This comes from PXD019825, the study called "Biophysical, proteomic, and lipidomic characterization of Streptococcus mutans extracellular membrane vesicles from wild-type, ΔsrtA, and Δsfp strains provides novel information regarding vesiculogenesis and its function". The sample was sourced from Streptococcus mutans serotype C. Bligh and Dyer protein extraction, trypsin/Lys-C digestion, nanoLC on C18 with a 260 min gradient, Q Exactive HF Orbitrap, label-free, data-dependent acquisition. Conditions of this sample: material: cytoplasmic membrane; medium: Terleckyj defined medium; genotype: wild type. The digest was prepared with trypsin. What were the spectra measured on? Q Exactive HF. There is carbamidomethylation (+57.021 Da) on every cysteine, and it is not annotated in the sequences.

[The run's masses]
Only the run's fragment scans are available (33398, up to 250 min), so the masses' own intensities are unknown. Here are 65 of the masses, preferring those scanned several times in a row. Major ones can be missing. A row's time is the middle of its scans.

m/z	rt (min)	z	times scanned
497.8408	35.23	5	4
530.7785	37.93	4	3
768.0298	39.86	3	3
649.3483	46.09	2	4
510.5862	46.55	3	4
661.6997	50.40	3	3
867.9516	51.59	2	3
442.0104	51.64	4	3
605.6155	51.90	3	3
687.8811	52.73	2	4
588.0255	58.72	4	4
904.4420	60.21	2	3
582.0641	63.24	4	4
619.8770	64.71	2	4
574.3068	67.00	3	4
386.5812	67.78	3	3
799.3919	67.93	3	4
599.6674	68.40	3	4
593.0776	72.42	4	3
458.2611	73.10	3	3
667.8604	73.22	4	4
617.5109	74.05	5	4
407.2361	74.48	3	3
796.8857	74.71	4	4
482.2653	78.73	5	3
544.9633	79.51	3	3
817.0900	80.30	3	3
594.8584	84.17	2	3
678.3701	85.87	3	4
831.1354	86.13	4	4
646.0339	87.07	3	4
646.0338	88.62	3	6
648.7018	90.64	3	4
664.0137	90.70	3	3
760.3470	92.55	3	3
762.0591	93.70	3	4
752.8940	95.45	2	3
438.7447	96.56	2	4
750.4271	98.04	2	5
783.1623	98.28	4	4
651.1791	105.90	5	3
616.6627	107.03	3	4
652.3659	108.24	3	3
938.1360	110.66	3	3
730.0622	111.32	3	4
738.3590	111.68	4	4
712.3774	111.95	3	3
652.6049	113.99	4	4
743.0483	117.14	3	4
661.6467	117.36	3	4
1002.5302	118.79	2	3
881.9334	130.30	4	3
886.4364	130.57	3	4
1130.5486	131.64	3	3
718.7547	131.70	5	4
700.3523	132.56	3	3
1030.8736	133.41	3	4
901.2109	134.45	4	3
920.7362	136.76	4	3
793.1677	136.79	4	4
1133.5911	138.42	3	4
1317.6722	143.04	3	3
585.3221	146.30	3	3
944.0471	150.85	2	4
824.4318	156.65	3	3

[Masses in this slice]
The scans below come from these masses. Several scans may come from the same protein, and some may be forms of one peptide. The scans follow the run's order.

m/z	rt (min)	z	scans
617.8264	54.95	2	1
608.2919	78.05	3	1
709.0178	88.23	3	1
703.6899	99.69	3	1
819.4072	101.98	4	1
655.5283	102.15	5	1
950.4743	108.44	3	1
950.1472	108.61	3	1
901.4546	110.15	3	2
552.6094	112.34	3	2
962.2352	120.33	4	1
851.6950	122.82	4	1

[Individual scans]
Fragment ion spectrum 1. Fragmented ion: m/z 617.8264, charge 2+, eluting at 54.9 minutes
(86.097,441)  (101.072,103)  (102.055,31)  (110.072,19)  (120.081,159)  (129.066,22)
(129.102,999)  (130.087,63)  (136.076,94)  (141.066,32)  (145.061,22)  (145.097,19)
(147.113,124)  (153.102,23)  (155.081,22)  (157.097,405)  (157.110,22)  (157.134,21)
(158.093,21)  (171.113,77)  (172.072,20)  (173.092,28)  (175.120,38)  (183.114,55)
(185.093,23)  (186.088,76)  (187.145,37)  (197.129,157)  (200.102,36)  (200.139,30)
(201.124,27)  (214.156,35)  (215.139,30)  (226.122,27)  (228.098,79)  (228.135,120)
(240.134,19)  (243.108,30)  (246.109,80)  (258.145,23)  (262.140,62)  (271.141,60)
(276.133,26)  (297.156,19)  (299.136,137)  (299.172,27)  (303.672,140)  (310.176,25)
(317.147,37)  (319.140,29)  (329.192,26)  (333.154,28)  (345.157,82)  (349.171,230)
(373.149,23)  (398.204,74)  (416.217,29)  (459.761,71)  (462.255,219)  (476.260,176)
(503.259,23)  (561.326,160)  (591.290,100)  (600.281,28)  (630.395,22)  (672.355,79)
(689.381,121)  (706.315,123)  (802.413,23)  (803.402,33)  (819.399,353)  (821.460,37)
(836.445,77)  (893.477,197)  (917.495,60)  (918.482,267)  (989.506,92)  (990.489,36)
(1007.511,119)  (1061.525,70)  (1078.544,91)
Proposed peptide: GVANGFQVLSDK [firm]
From: dTDP-4-keto-L-rhamnose reductase (rmlC, P95779)
Interpreted peaks: 86.097 -> immonium L/I; 101.072 -> immonium Q; 120.081 -> immonium F; 129.102 -> a2; 130.087 -> y1-17; 147.113 -> y1; 157.097 -> b2; 158.093 -> int(AN-28); 171.113 -> int(VA); 172.072 -> int(NG); 183.114 -> int(LS-18); 186.088 -> int(AN); 200.139 -> a3; 201.124 -> int(LS); 228.135 -> b3; 243.108 -> int(ANG); 262.140 -> y2; 276.133 -> int(FQ); 319.140 -> int(NGF); 333.154 -> int(GFQ); 349.171 -> y3; 462.255 -> y4; 561.326 -> y5; 672.355 -> y6-17; 689.381 -> y6; 836.445 -> y7; 893.477 -> y8; 989.506 -> y9-18; 990.489 -> y9-17; 1007.511 -> y9; 1061.525 -> y10-17; 1078.544 -> y10

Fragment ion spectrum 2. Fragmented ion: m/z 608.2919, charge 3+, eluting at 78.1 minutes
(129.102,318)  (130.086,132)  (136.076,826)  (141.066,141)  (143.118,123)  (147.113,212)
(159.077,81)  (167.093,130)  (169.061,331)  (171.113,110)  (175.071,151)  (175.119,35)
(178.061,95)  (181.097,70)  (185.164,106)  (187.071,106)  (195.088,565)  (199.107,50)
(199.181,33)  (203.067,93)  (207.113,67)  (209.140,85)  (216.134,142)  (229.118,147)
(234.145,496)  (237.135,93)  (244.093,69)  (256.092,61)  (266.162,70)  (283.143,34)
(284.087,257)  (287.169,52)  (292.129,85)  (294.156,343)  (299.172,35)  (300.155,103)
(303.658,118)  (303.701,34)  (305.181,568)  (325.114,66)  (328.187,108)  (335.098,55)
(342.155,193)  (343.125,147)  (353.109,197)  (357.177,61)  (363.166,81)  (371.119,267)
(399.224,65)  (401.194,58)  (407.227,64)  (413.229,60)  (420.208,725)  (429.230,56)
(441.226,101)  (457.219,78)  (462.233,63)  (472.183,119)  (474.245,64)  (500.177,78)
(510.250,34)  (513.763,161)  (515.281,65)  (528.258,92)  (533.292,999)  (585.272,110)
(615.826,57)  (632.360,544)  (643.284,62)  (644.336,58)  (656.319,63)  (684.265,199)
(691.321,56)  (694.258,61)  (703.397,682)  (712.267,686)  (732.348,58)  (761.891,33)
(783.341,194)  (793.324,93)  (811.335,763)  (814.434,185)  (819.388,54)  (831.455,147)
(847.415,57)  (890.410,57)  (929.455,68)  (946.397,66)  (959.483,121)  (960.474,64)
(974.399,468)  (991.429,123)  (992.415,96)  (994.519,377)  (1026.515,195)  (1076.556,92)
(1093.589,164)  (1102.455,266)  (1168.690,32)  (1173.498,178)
Proposed peptide: EGDSFGHVYQAVIDASK [firm]
From: dTDP-4-keto-L-rhamnose reductase (rmlC, P95779)
Interpreted peaks: 129.102 -> y1-18; 130.086 -> y1-17; 136.076 -> immonium Y; 143.118 -> int(AV-28); 147.113 -> y1; 159.077 -> a2; 167.093 -> int(GH-28); 169.061 -> b2-18; 171.113 -> int(AV); 175.071 -> int(DS-28); 187.071 -> b2; 195.088 -> int(GH); 203.067 -> int(DS); 209.140 -> int(HV-28); 216.134 -> y2-18; 229.118 -> int(ID); 234.145 -> y2; 237.135 -> int(HV); 284.087 -> b3-18; 287.169 -> y3-18; 292.129 -> int(YQ); 294.156 -> int(GHV); 299.172 -> int(QAV); 300.155 -> int(IDA); 305.181 -> y3; 328.187 -> int(VID); 342.155 -> int(FGH); 363.166 -> int(YQA); 371.119 -> b4-18; 399.224 -> int(AVID); 407.227 -> y8-18(2+); 420.208 -> y4; 441.226 -> int(FGHV); 457.219 -> int(GHVY); 462.233 -> int(VYQA); 515.281 -> y5-18; 528.258 -> int(HVYQ); 533.292 -> y5; 615.826 -> y11(2+); 632.360 -> y6; 644.336 -> y12(2+); 703.397 -> y7; 712.267 -> b7-18; 811.335 -> b8-18; 814.434 -> y8-17; 831.455 -> y8; 847.415 -> y16(2+); 974.399 -> b9-18; 992.415 -> b9; 994.519 -> y9; 1076.556 -> y10-17; 1093.589 -> y10; 1102.455 -> b10-18; 1173.498 -> b11-18

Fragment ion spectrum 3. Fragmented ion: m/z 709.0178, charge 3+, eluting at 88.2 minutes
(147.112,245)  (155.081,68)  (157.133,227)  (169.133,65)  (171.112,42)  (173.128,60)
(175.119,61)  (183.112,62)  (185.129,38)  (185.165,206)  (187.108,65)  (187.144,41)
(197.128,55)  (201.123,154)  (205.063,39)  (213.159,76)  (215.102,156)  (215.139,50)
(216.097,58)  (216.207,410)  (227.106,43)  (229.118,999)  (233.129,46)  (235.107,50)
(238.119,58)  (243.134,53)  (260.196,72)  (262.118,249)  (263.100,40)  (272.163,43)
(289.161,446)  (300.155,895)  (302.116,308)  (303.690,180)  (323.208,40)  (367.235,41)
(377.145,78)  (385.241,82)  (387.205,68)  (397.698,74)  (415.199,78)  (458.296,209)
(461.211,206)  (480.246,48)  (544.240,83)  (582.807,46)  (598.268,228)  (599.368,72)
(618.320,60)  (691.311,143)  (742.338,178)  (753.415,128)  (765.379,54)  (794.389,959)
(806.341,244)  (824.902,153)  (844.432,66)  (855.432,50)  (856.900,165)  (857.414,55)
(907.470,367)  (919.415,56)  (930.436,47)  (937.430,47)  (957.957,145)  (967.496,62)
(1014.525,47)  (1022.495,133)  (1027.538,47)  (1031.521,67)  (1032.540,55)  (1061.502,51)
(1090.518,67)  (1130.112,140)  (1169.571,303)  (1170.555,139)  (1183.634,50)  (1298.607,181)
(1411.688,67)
Proposed peptide: IDAIPGM(ox)IEFDIPVHGDNR [firm]
From: dTDP-4-keto-L-rhamnose reductase (rmlC, P95779)
Interpreted peaks: 155.081 -> int(PG); 157.133 -> int(AI-28); 169.133 -> int(PV-28); 175.119 -> y1; 185.129 -> int(AI); 197.128 -> int(PV); 201.123 -> a2; 205.063 -> int(GM(ox)); 215.139 -> int(IE-28); 229.118 -> b2; 235.107 -> int(FD-28); 243.134 -> int(IE); 263.100 -> int(FD); 272.163 -> a3; 289.161 -> y2; 300.155 -> b3; 302.116 -> int(PGM(ox)); 397.698 -> y7(2+); 415.199 -> int(IPGM(ox)); 461.211 -> y4; 544.240 -> int(PGM(ox)IE); 598.268 -> y5; 691.311 -> int(PGM(ox)IEF); 794.389 -> y7; 824.902 -> y15-64(2+); 856.900 -> y15(2+); 907.470 -> y8; 1022.495 -> y9; 1169.571 -> y10; 1298.607 -> y11; 1411.688 -> y12

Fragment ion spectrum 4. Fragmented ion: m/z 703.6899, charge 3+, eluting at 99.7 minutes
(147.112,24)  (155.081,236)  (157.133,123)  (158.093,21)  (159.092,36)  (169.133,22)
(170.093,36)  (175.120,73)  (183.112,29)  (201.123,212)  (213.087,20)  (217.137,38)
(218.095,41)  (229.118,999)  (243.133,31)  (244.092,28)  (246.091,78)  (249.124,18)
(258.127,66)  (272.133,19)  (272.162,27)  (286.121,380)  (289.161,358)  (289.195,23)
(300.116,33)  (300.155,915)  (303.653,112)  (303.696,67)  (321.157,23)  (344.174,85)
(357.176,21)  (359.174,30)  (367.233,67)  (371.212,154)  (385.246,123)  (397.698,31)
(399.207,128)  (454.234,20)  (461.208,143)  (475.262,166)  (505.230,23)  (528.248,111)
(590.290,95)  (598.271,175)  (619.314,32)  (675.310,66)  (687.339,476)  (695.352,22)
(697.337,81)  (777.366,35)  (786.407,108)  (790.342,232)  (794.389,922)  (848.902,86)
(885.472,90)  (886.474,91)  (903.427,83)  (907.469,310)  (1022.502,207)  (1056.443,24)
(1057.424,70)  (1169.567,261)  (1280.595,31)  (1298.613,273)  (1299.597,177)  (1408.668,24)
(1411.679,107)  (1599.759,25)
Compared with scan 3, this peptide measures about 15.98 Da lighter. Shared peaks include scan 3's y5, y7, y7(2+), y8, y9, y10, y11 and y12. Shifted by that mass, divided by the ion's charge: scan 3's y15(2+) to 848.902.
Proposed peptide: IDAIPGMIEFDIPVHGDNR [good]
From: dTDP-4-keto-L-rhamnose reductase (rmlC, P95779)
Interpreted peaks: 155.081 -> int(PG); 158.093 -> y1-17; 175.120 -> y1; 201.123 -> a2; 229.118 -> b2; 243.133 -> int(IE); 272.133 -> y2-17; 272.162 -> a3; 286.121 -> int(PGM); 289.161 -> y2; 300.155 -> b3; 397.698 -> y7(2+); 399.207 -> int(IPGM); 454.234 -> y8(2+); 461.208 -> y4; 505.230 -> int(IEFD); 528.248 -> int(PGMIE); 598.271 -> y5; 697.337 -> y6; 777.366 -> y7-17; 794.389 -> y7; 848.902 -> y15(2+); 907.469 -> y8; 1022.502 -> y9; 1169.567 -> y10; 1280.595 -> y11-18; 1298.613 -> y11; 1411.679 -> y12; 1599.759 -> y14

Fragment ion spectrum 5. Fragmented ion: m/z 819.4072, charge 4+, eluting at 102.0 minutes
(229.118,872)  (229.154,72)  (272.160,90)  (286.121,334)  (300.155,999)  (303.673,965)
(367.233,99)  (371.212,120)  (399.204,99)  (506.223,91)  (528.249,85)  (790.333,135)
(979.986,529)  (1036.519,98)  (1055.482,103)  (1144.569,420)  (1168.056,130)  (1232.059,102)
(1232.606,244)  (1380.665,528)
Proposed peptide: IDAIPGMIEFDIPVHGDNRGWFKENFQK isolated at M+1 [tentative]
From: dTDP-4-keto-L-rhamnose reductase (rmlC, P95779), if the peptide is right
Interpreted peaks: 229.118 -> b2; 272.160 -> a3; 286.121 -> int(PGM); 300.155 -> b3; 399.204 -> int(IPGM); 528.249 -> int(PGMIE); 979.986 -> y16(2+); 1036.519 -> y17(2+); 1232.606 -> b22-17(2+)

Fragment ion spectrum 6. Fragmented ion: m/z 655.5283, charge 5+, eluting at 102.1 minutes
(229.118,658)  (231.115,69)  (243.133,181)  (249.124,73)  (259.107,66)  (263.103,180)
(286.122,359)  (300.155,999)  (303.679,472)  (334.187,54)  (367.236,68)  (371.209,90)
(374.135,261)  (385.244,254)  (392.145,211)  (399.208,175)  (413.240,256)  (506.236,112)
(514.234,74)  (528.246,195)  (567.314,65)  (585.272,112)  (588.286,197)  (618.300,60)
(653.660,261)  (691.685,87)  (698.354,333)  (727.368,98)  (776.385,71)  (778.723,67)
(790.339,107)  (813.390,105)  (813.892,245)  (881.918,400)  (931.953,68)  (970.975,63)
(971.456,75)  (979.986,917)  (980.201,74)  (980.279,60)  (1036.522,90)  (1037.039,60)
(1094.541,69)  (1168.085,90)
Compared with scan 4, this peptide measures about 1164.56 Da heavier. Shared peaks include that scan's b2 and b3. Shifted by that mass, divided by the ion's charge: scan 4's y7(2+) to 979.986 (y16(2+) here), y8(2+) to 1036.522 (y17(2+) here).
Proposed peptide: IDAIPGMIEFDIPVHGDNRGWFKENFQK [good]
From: dTDP-4-keto-L-rhamnose reductase (rmlC, P95779)
Interpreted peaks: 229.118 -> b2; 243.133 -> int(IE); 263.103 -> int(FD); 286.122 -> int(PGM); 300.155 -> b3; 334.187 -> int(PVH); 374.135 -> int(EFD-18); 385.244 -> a4; 392.145 -> int(EFD); 399.208 -> int(IPGM); 413.240 -> b4; 506.236 -> int(PVHGD); 528.246 -> int(PGMIE); 567.314 -> b6; 588.286 -> y14(3+); 653.660 -> y16(3+); 698.354 -> b7; 727.368 -> y11(2+); 776.385 -> y6-17; 778.723 -> b21(3+); 813.390 -> y13(2+); 881.918 -> y14(2+); 970.975 -> y16-18(2+); 971.456 -> y16-17(2+); 979.986 -> y16(2+); 1036.522 -> y17(2+)

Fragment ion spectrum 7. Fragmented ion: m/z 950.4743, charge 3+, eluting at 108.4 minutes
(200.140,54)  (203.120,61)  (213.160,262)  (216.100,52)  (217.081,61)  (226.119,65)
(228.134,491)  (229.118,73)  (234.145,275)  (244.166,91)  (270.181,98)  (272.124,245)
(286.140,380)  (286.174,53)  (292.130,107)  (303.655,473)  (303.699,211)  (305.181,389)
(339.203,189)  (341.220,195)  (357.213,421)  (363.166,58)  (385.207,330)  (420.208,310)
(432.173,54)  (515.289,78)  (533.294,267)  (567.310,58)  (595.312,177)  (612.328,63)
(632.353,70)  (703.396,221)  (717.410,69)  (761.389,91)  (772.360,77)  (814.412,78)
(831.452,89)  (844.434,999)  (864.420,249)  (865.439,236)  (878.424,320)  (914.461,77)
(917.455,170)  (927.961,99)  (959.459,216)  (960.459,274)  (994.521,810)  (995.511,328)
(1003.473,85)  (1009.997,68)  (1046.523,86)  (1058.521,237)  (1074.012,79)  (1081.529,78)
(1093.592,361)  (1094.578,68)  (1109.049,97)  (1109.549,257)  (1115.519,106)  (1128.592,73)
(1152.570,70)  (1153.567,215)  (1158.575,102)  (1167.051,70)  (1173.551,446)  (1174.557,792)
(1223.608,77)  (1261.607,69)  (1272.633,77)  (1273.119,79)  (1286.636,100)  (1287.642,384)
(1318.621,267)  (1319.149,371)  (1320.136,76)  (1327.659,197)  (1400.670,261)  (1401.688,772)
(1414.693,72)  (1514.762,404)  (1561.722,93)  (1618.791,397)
Proposed peptide: VLGSWVDLREGDSFGHVYQAVIDASK isolated at M+1 [firm]
From: dTDP-4-keto-L-rhamnose reductase (rmlC, P95779)
Interpreted peaks: 213.160 -> b2; 234.145 -> y2; 270.181 -> b3; 292.130 -> int(SFG); 305.181 -> y3; 339.203 -> b4-18; 357.213 -> b4; 363.166 -> int(YQA); 420.208 -> y4; 515.289 -> y5-18; 533.294 -> y5; 632.353 -> y6; 703.396 -> y7; 761.389 -> y14(2+); 831.452 -> y8; 878.424 -> b16(2+); 927.961 -> b17(2+); 994.521 -> y9; 1046.523 -> y19(2+); 1093.592 -> y10; 1109.049 -> b20(2+); 1109.549 -> b20(2+) 13C; 1153.567 -> y21(2+); 1158.575 -> b21(2+); 1272.633 -> b23(2+); 1318.621 -> y24(2+); 1327.659 -> b12; 1414.693 -> b13; 1618.791 -> b15

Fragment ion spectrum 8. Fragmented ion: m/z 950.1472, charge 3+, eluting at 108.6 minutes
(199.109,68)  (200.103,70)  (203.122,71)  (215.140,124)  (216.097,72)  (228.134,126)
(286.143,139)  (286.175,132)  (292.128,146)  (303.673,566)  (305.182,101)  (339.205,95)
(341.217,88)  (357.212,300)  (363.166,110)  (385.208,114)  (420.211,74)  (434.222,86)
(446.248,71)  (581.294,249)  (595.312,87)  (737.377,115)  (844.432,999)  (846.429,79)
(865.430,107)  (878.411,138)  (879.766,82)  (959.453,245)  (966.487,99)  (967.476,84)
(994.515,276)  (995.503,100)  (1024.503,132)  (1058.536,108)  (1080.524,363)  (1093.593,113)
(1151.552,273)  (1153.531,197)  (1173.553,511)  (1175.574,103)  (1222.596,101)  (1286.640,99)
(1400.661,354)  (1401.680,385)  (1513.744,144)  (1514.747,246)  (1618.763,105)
Relative to scan 2, the neutral mass is about 1025.57 Da heavier. Recurring here: scan 2's y3, y4, y9 and y10.
Proposed peptide: VLGSWVDLREGDSFGHVYQAVIDASK [tentative]
From: dTDP-4-keto-L-rhamnose reductase (rmlC, P95779), if the peptide is right
Interpreted peaks: 305.182 -> y3; 339.205 -> b4-18; 357.212 -> b4; 420.211 -> y4; 878.411 -> b16(2+); 994.515 -> y9; 1093.593 -> y10; 1618.763 -> b15

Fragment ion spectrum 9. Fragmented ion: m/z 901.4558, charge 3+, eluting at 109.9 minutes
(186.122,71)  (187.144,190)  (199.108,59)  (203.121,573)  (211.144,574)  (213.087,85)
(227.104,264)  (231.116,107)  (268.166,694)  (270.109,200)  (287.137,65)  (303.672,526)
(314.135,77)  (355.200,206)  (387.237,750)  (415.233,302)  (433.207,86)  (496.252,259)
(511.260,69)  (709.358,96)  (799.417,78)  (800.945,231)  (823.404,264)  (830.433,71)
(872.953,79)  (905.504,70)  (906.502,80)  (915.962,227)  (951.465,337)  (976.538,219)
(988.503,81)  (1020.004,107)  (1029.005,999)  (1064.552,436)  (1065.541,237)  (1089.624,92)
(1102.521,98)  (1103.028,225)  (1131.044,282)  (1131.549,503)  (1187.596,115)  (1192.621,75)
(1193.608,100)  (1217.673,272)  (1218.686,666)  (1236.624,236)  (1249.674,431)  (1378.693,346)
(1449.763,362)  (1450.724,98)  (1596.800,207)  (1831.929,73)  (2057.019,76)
Proposed peptide: MVPLGFPESFFAEGKLQNNVSFSR isolated at M+1 [firm]
From: dTDP-4-keto-L-rhamnose reductase (rmlC, P95779)
Interpreted peaks: 186.122 -> int(GK); 199.108 -> int(PE-28); 203.121 -> a2; 211.144 -> int(PL); 227.104 -> int(PE); 231.116 -> b2; 268.166 -> int(PLG); 314.135 -> int(PES); 415.233 -> int(PLGF); 496.252 -> y4; 709.358 -> y6; 823.404 -> y7; 915.962 -> y16(2+); 951.465 -> y8; 988.503 -> b18-17(2+); 1020.004 -> y18-18(2+); 1029.005 -> y18(2+); 1064.552 -> y9; 1102.521 -> y19(2+); 1103.028 -> y19(2+) 13C; 1131.044 -> y20(2+); 1131.549 -> y20(2+) 13C; 1187.596 -> y21(2+); 1192.621 -> y10; 1249.674 -> y11; 1378.693 -> y12; 1449.763 -> y13; 1596.800 -> y14; 2057.019 -> y18

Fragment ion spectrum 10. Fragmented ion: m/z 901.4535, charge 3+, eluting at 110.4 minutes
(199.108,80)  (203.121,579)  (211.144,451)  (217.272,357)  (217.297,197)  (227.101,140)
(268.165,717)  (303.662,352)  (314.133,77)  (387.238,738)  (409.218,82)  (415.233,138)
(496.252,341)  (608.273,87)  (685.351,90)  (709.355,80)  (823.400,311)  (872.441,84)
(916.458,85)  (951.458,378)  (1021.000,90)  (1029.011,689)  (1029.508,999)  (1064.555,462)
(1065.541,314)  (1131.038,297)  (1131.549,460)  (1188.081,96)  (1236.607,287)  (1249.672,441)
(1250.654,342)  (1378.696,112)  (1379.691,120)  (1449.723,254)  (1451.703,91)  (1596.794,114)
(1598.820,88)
Proposed peptide: MVPLGFPESFFAEGKLQNNVSFSR isolated at M+1 [firm]
From: dTDP-4-keto-L-rhamnose reductase (rmlC, P95779)
Interpreted peaks: 203.121 -> a2; 268.165 -> int(PLG); 314.133 -> int(PES); 409.218 -> y3; 415.233 -> int(PLGF); 496.252 -> y4; 709.355 -> y6; 823.400 -> y7; 872.441 -> y15(2+); 951.458 -> y8; 1029.011 -> y18(2+); 1029.508 -> y18(2+) 13C; 1064.555 -> y9; 1131.038 -> y20(2+); 1131.549 -> y20(2+) 13C; 1249.672 -> y11; 1378.696 -> y12; 1379.691 -> y12 13C; 1449.723 -> y13; 1596.794 -> y14

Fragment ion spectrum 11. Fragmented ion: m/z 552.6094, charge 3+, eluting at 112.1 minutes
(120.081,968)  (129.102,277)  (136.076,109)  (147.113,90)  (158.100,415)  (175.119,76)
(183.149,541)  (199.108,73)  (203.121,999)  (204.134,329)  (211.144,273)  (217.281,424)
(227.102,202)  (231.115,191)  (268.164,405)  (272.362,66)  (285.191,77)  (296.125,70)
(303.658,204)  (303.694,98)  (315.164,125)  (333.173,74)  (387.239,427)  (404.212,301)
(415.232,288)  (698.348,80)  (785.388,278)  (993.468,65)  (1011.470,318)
Proposed peptide: MVPLGFPESFFAEGK [firm]
From: dTDP-4-keto-L-rhamnose reductase (rmlC, P95779)
Interpreted peaks: 120.081 -> immonium F; 129.102 -> y1-18; 147.113 -> y1; 183.149 -> int(PL-28); 199.108 -> int(PE-28); 203.121 -> a2; 204.134 -> y2; 211.144 -> int(PL); 227.102 -> int(PE); 231.115 -> b2; 268.164 -> int(PLG); 315.164 -> y3-18; 333.173 -> y3; 404.212 -> y4; 415.232 -> int(PLGF); 698.348 -> y6; 785.388 -> y7; 993.468 -> y9-18; 1011.470 -> y9

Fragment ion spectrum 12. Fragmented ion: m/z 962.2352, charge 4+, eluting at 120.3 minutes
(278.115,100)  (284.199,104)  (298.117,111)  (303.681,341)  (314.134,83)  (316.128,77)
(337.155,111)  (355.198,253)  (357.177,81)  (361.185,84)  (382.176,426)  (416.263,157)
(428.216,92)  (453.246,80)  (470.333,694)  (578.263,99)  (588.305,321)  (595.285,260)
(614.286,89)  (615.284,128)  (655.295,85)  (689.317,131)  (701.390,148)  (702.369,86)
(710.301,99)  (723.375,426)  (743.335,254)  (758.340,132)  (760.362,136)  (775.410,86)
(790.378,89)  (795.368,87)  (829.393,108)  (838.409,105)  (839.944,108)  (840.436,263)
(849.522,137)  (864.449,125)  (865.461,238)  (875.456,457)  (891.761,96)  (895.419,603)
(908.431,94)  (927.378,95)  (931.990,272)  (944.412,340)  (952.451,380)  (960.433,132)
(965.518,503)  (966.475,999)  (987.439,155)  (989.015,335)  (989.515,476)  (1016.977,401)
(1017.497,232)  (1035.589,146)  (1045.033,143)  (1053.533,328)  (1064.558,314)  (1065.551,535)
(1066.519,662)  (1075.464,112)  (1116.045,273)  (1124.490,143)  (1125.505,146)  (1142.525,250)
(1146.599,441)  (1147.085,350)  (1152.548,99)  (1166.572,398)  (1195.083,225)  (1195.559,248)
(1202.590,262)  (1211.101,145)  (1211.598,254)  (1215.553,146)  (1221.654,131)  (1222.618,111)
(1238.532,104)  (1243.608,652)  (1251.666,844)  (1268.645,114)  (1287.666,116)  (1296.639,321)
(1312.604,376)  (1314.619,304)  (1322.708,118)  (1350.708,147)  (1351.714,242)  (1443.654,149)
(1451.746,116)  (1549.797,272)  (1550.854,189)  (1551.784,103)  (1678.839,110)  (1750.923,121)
Proposed peptide: YAFVNYADPTLGIEWENLAEAQVSEADKNHPLLK [firm]
From: dTDP-4-keto-L-rhamnose reductase (rmlC, P95779)
Interpreted peaks: 314.134 -> int(DPT); 357.177 -> int(ENL); 361.185 -> int(FVN); 382.176 -> b3; 428.216 -> int(ENLA); 470.333 -> y4; 578.263 -> b5-17; 595.285 -> b5; 758.340 -> b6; 775.410 -> y14(2+); 829.393 -> b7; 839.944 -> y15(2+); 849.522 -> y7; 864.449 -> y23(3+); 875.456 -> y16(2+); 927.378 -> b8-17; 931.990 -> y17(2+); 944.412 -> b8; 989.015 -> y18(2+); 989.515 -> y18(2+) 13C; 1035.589 -> y9; 1045.033 -> y19-17(2+); 1053.533 -> y19(2+); 1124.490 -> b10-18; 1125.505 -> b10-17; 1142.525 -> b10; 1146.599 -> y20(2+); 1202.590 -> y21-17(2+); 1211.101 -> y21(2+); 1211.598 -> y21(2+) 13C; 1251.666 -> y11; 1287.666 -> y23-17(2+); 1312.604 -> b12; 1451.746 -> y26(2+)

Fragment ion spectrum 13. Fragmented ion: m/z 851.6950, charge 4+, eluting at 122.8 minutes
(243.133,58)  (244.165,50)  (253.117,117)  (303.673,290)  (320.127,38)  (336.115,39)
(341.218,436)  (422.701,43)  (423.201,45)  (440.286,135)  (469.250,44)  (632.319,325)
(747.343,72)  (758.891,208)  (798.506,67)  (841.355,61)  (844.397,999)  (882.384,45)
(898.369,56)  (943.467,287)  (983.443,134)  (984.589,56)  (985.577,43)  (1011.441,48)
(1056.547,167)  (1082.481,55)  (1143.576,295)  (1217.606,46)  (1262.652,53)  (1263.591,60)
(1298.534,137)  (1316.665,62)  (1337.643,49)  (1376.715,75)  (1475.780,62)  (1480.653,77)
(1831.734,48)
Proposed peptide: GVANGFQVLSDKVSYSYLVNDYWALELKPK [tentative]
From: dTDP-4-keto-L-rhamnose reductase (rmlC, P95779), if the peptide is right
Interpreted peaks: 244.165 -> y2; 798.506 -> y7; 984.589 -> y8; 1376.715 -> y11; 1475.780 -> y12
Further peaks fit a co-eluting peptide: DGYYFHVTNSNLSLVPDYFFR/3 at m/z 852.07, with 336.115 -> b3; 469.250 -> y3; 632.319 -> y4; 747.343 -> y5; 844.397 -> y6; 943.467 -> y7; 1056.547 -> y8; 1143.576 -> y9; 1298.534 -> b11

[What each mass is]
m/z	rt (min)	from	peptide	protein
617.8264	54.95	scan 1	GVANGFQVLSDK	rmlC
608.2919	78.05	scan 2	EGDSFGHVYQAVIDASK	rmlC
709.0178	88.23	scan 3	IDAIPGM(ox)IEFDIPVHGDNR	rmlC
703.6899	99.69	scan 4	IDAIPGMIEFDIPVHGDNR	rmlC
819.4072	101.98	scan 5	IDAIPGMIEFDIPVHGDNRGWFKENFQK isolated at M+1 (uncertain)	rmlC, if the peptide is right
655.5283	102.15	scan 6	IDAIPGMIEFDIPVHGDNRGWFKENFQK	rmlC
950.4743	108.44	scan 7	VLGSWVDLREGDSFGHVYQAVIDASK isolated at M+1	rmlC
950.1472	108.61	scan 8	VLGSWVDLREGDSFGHVYQAVIDASK (uncertain)	rmlC, if the peptide is right
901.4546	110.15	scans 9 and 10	MVPLGFPESFFAEGKLQNNVSFSR isolated at M+1	rmlC
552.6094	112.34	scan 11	MVPLGFPESFFAEGK	rmlC
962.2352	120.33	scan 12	YAFVNYADPTLGIEWENLAEAQVSEADKNHPLLK	rmlC
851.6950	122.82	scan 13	GVANGFQVLSDKVSYSYLVNDYWALELKPK (uncertain)	rmlC, if the peptide is right

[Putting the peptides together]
- Scans 1, 2, 3, 4, 6, 7, 9, 10, 11 and 12: 8 peptides of dTDP-4-keto-L-rhamnose reductase (rmlC, P95779). These scans cover residues 16-43, 46-69, 93-118, 125-136 and 155-188 of its 198 residues. Scans 5, 8 and 13 may belong here too.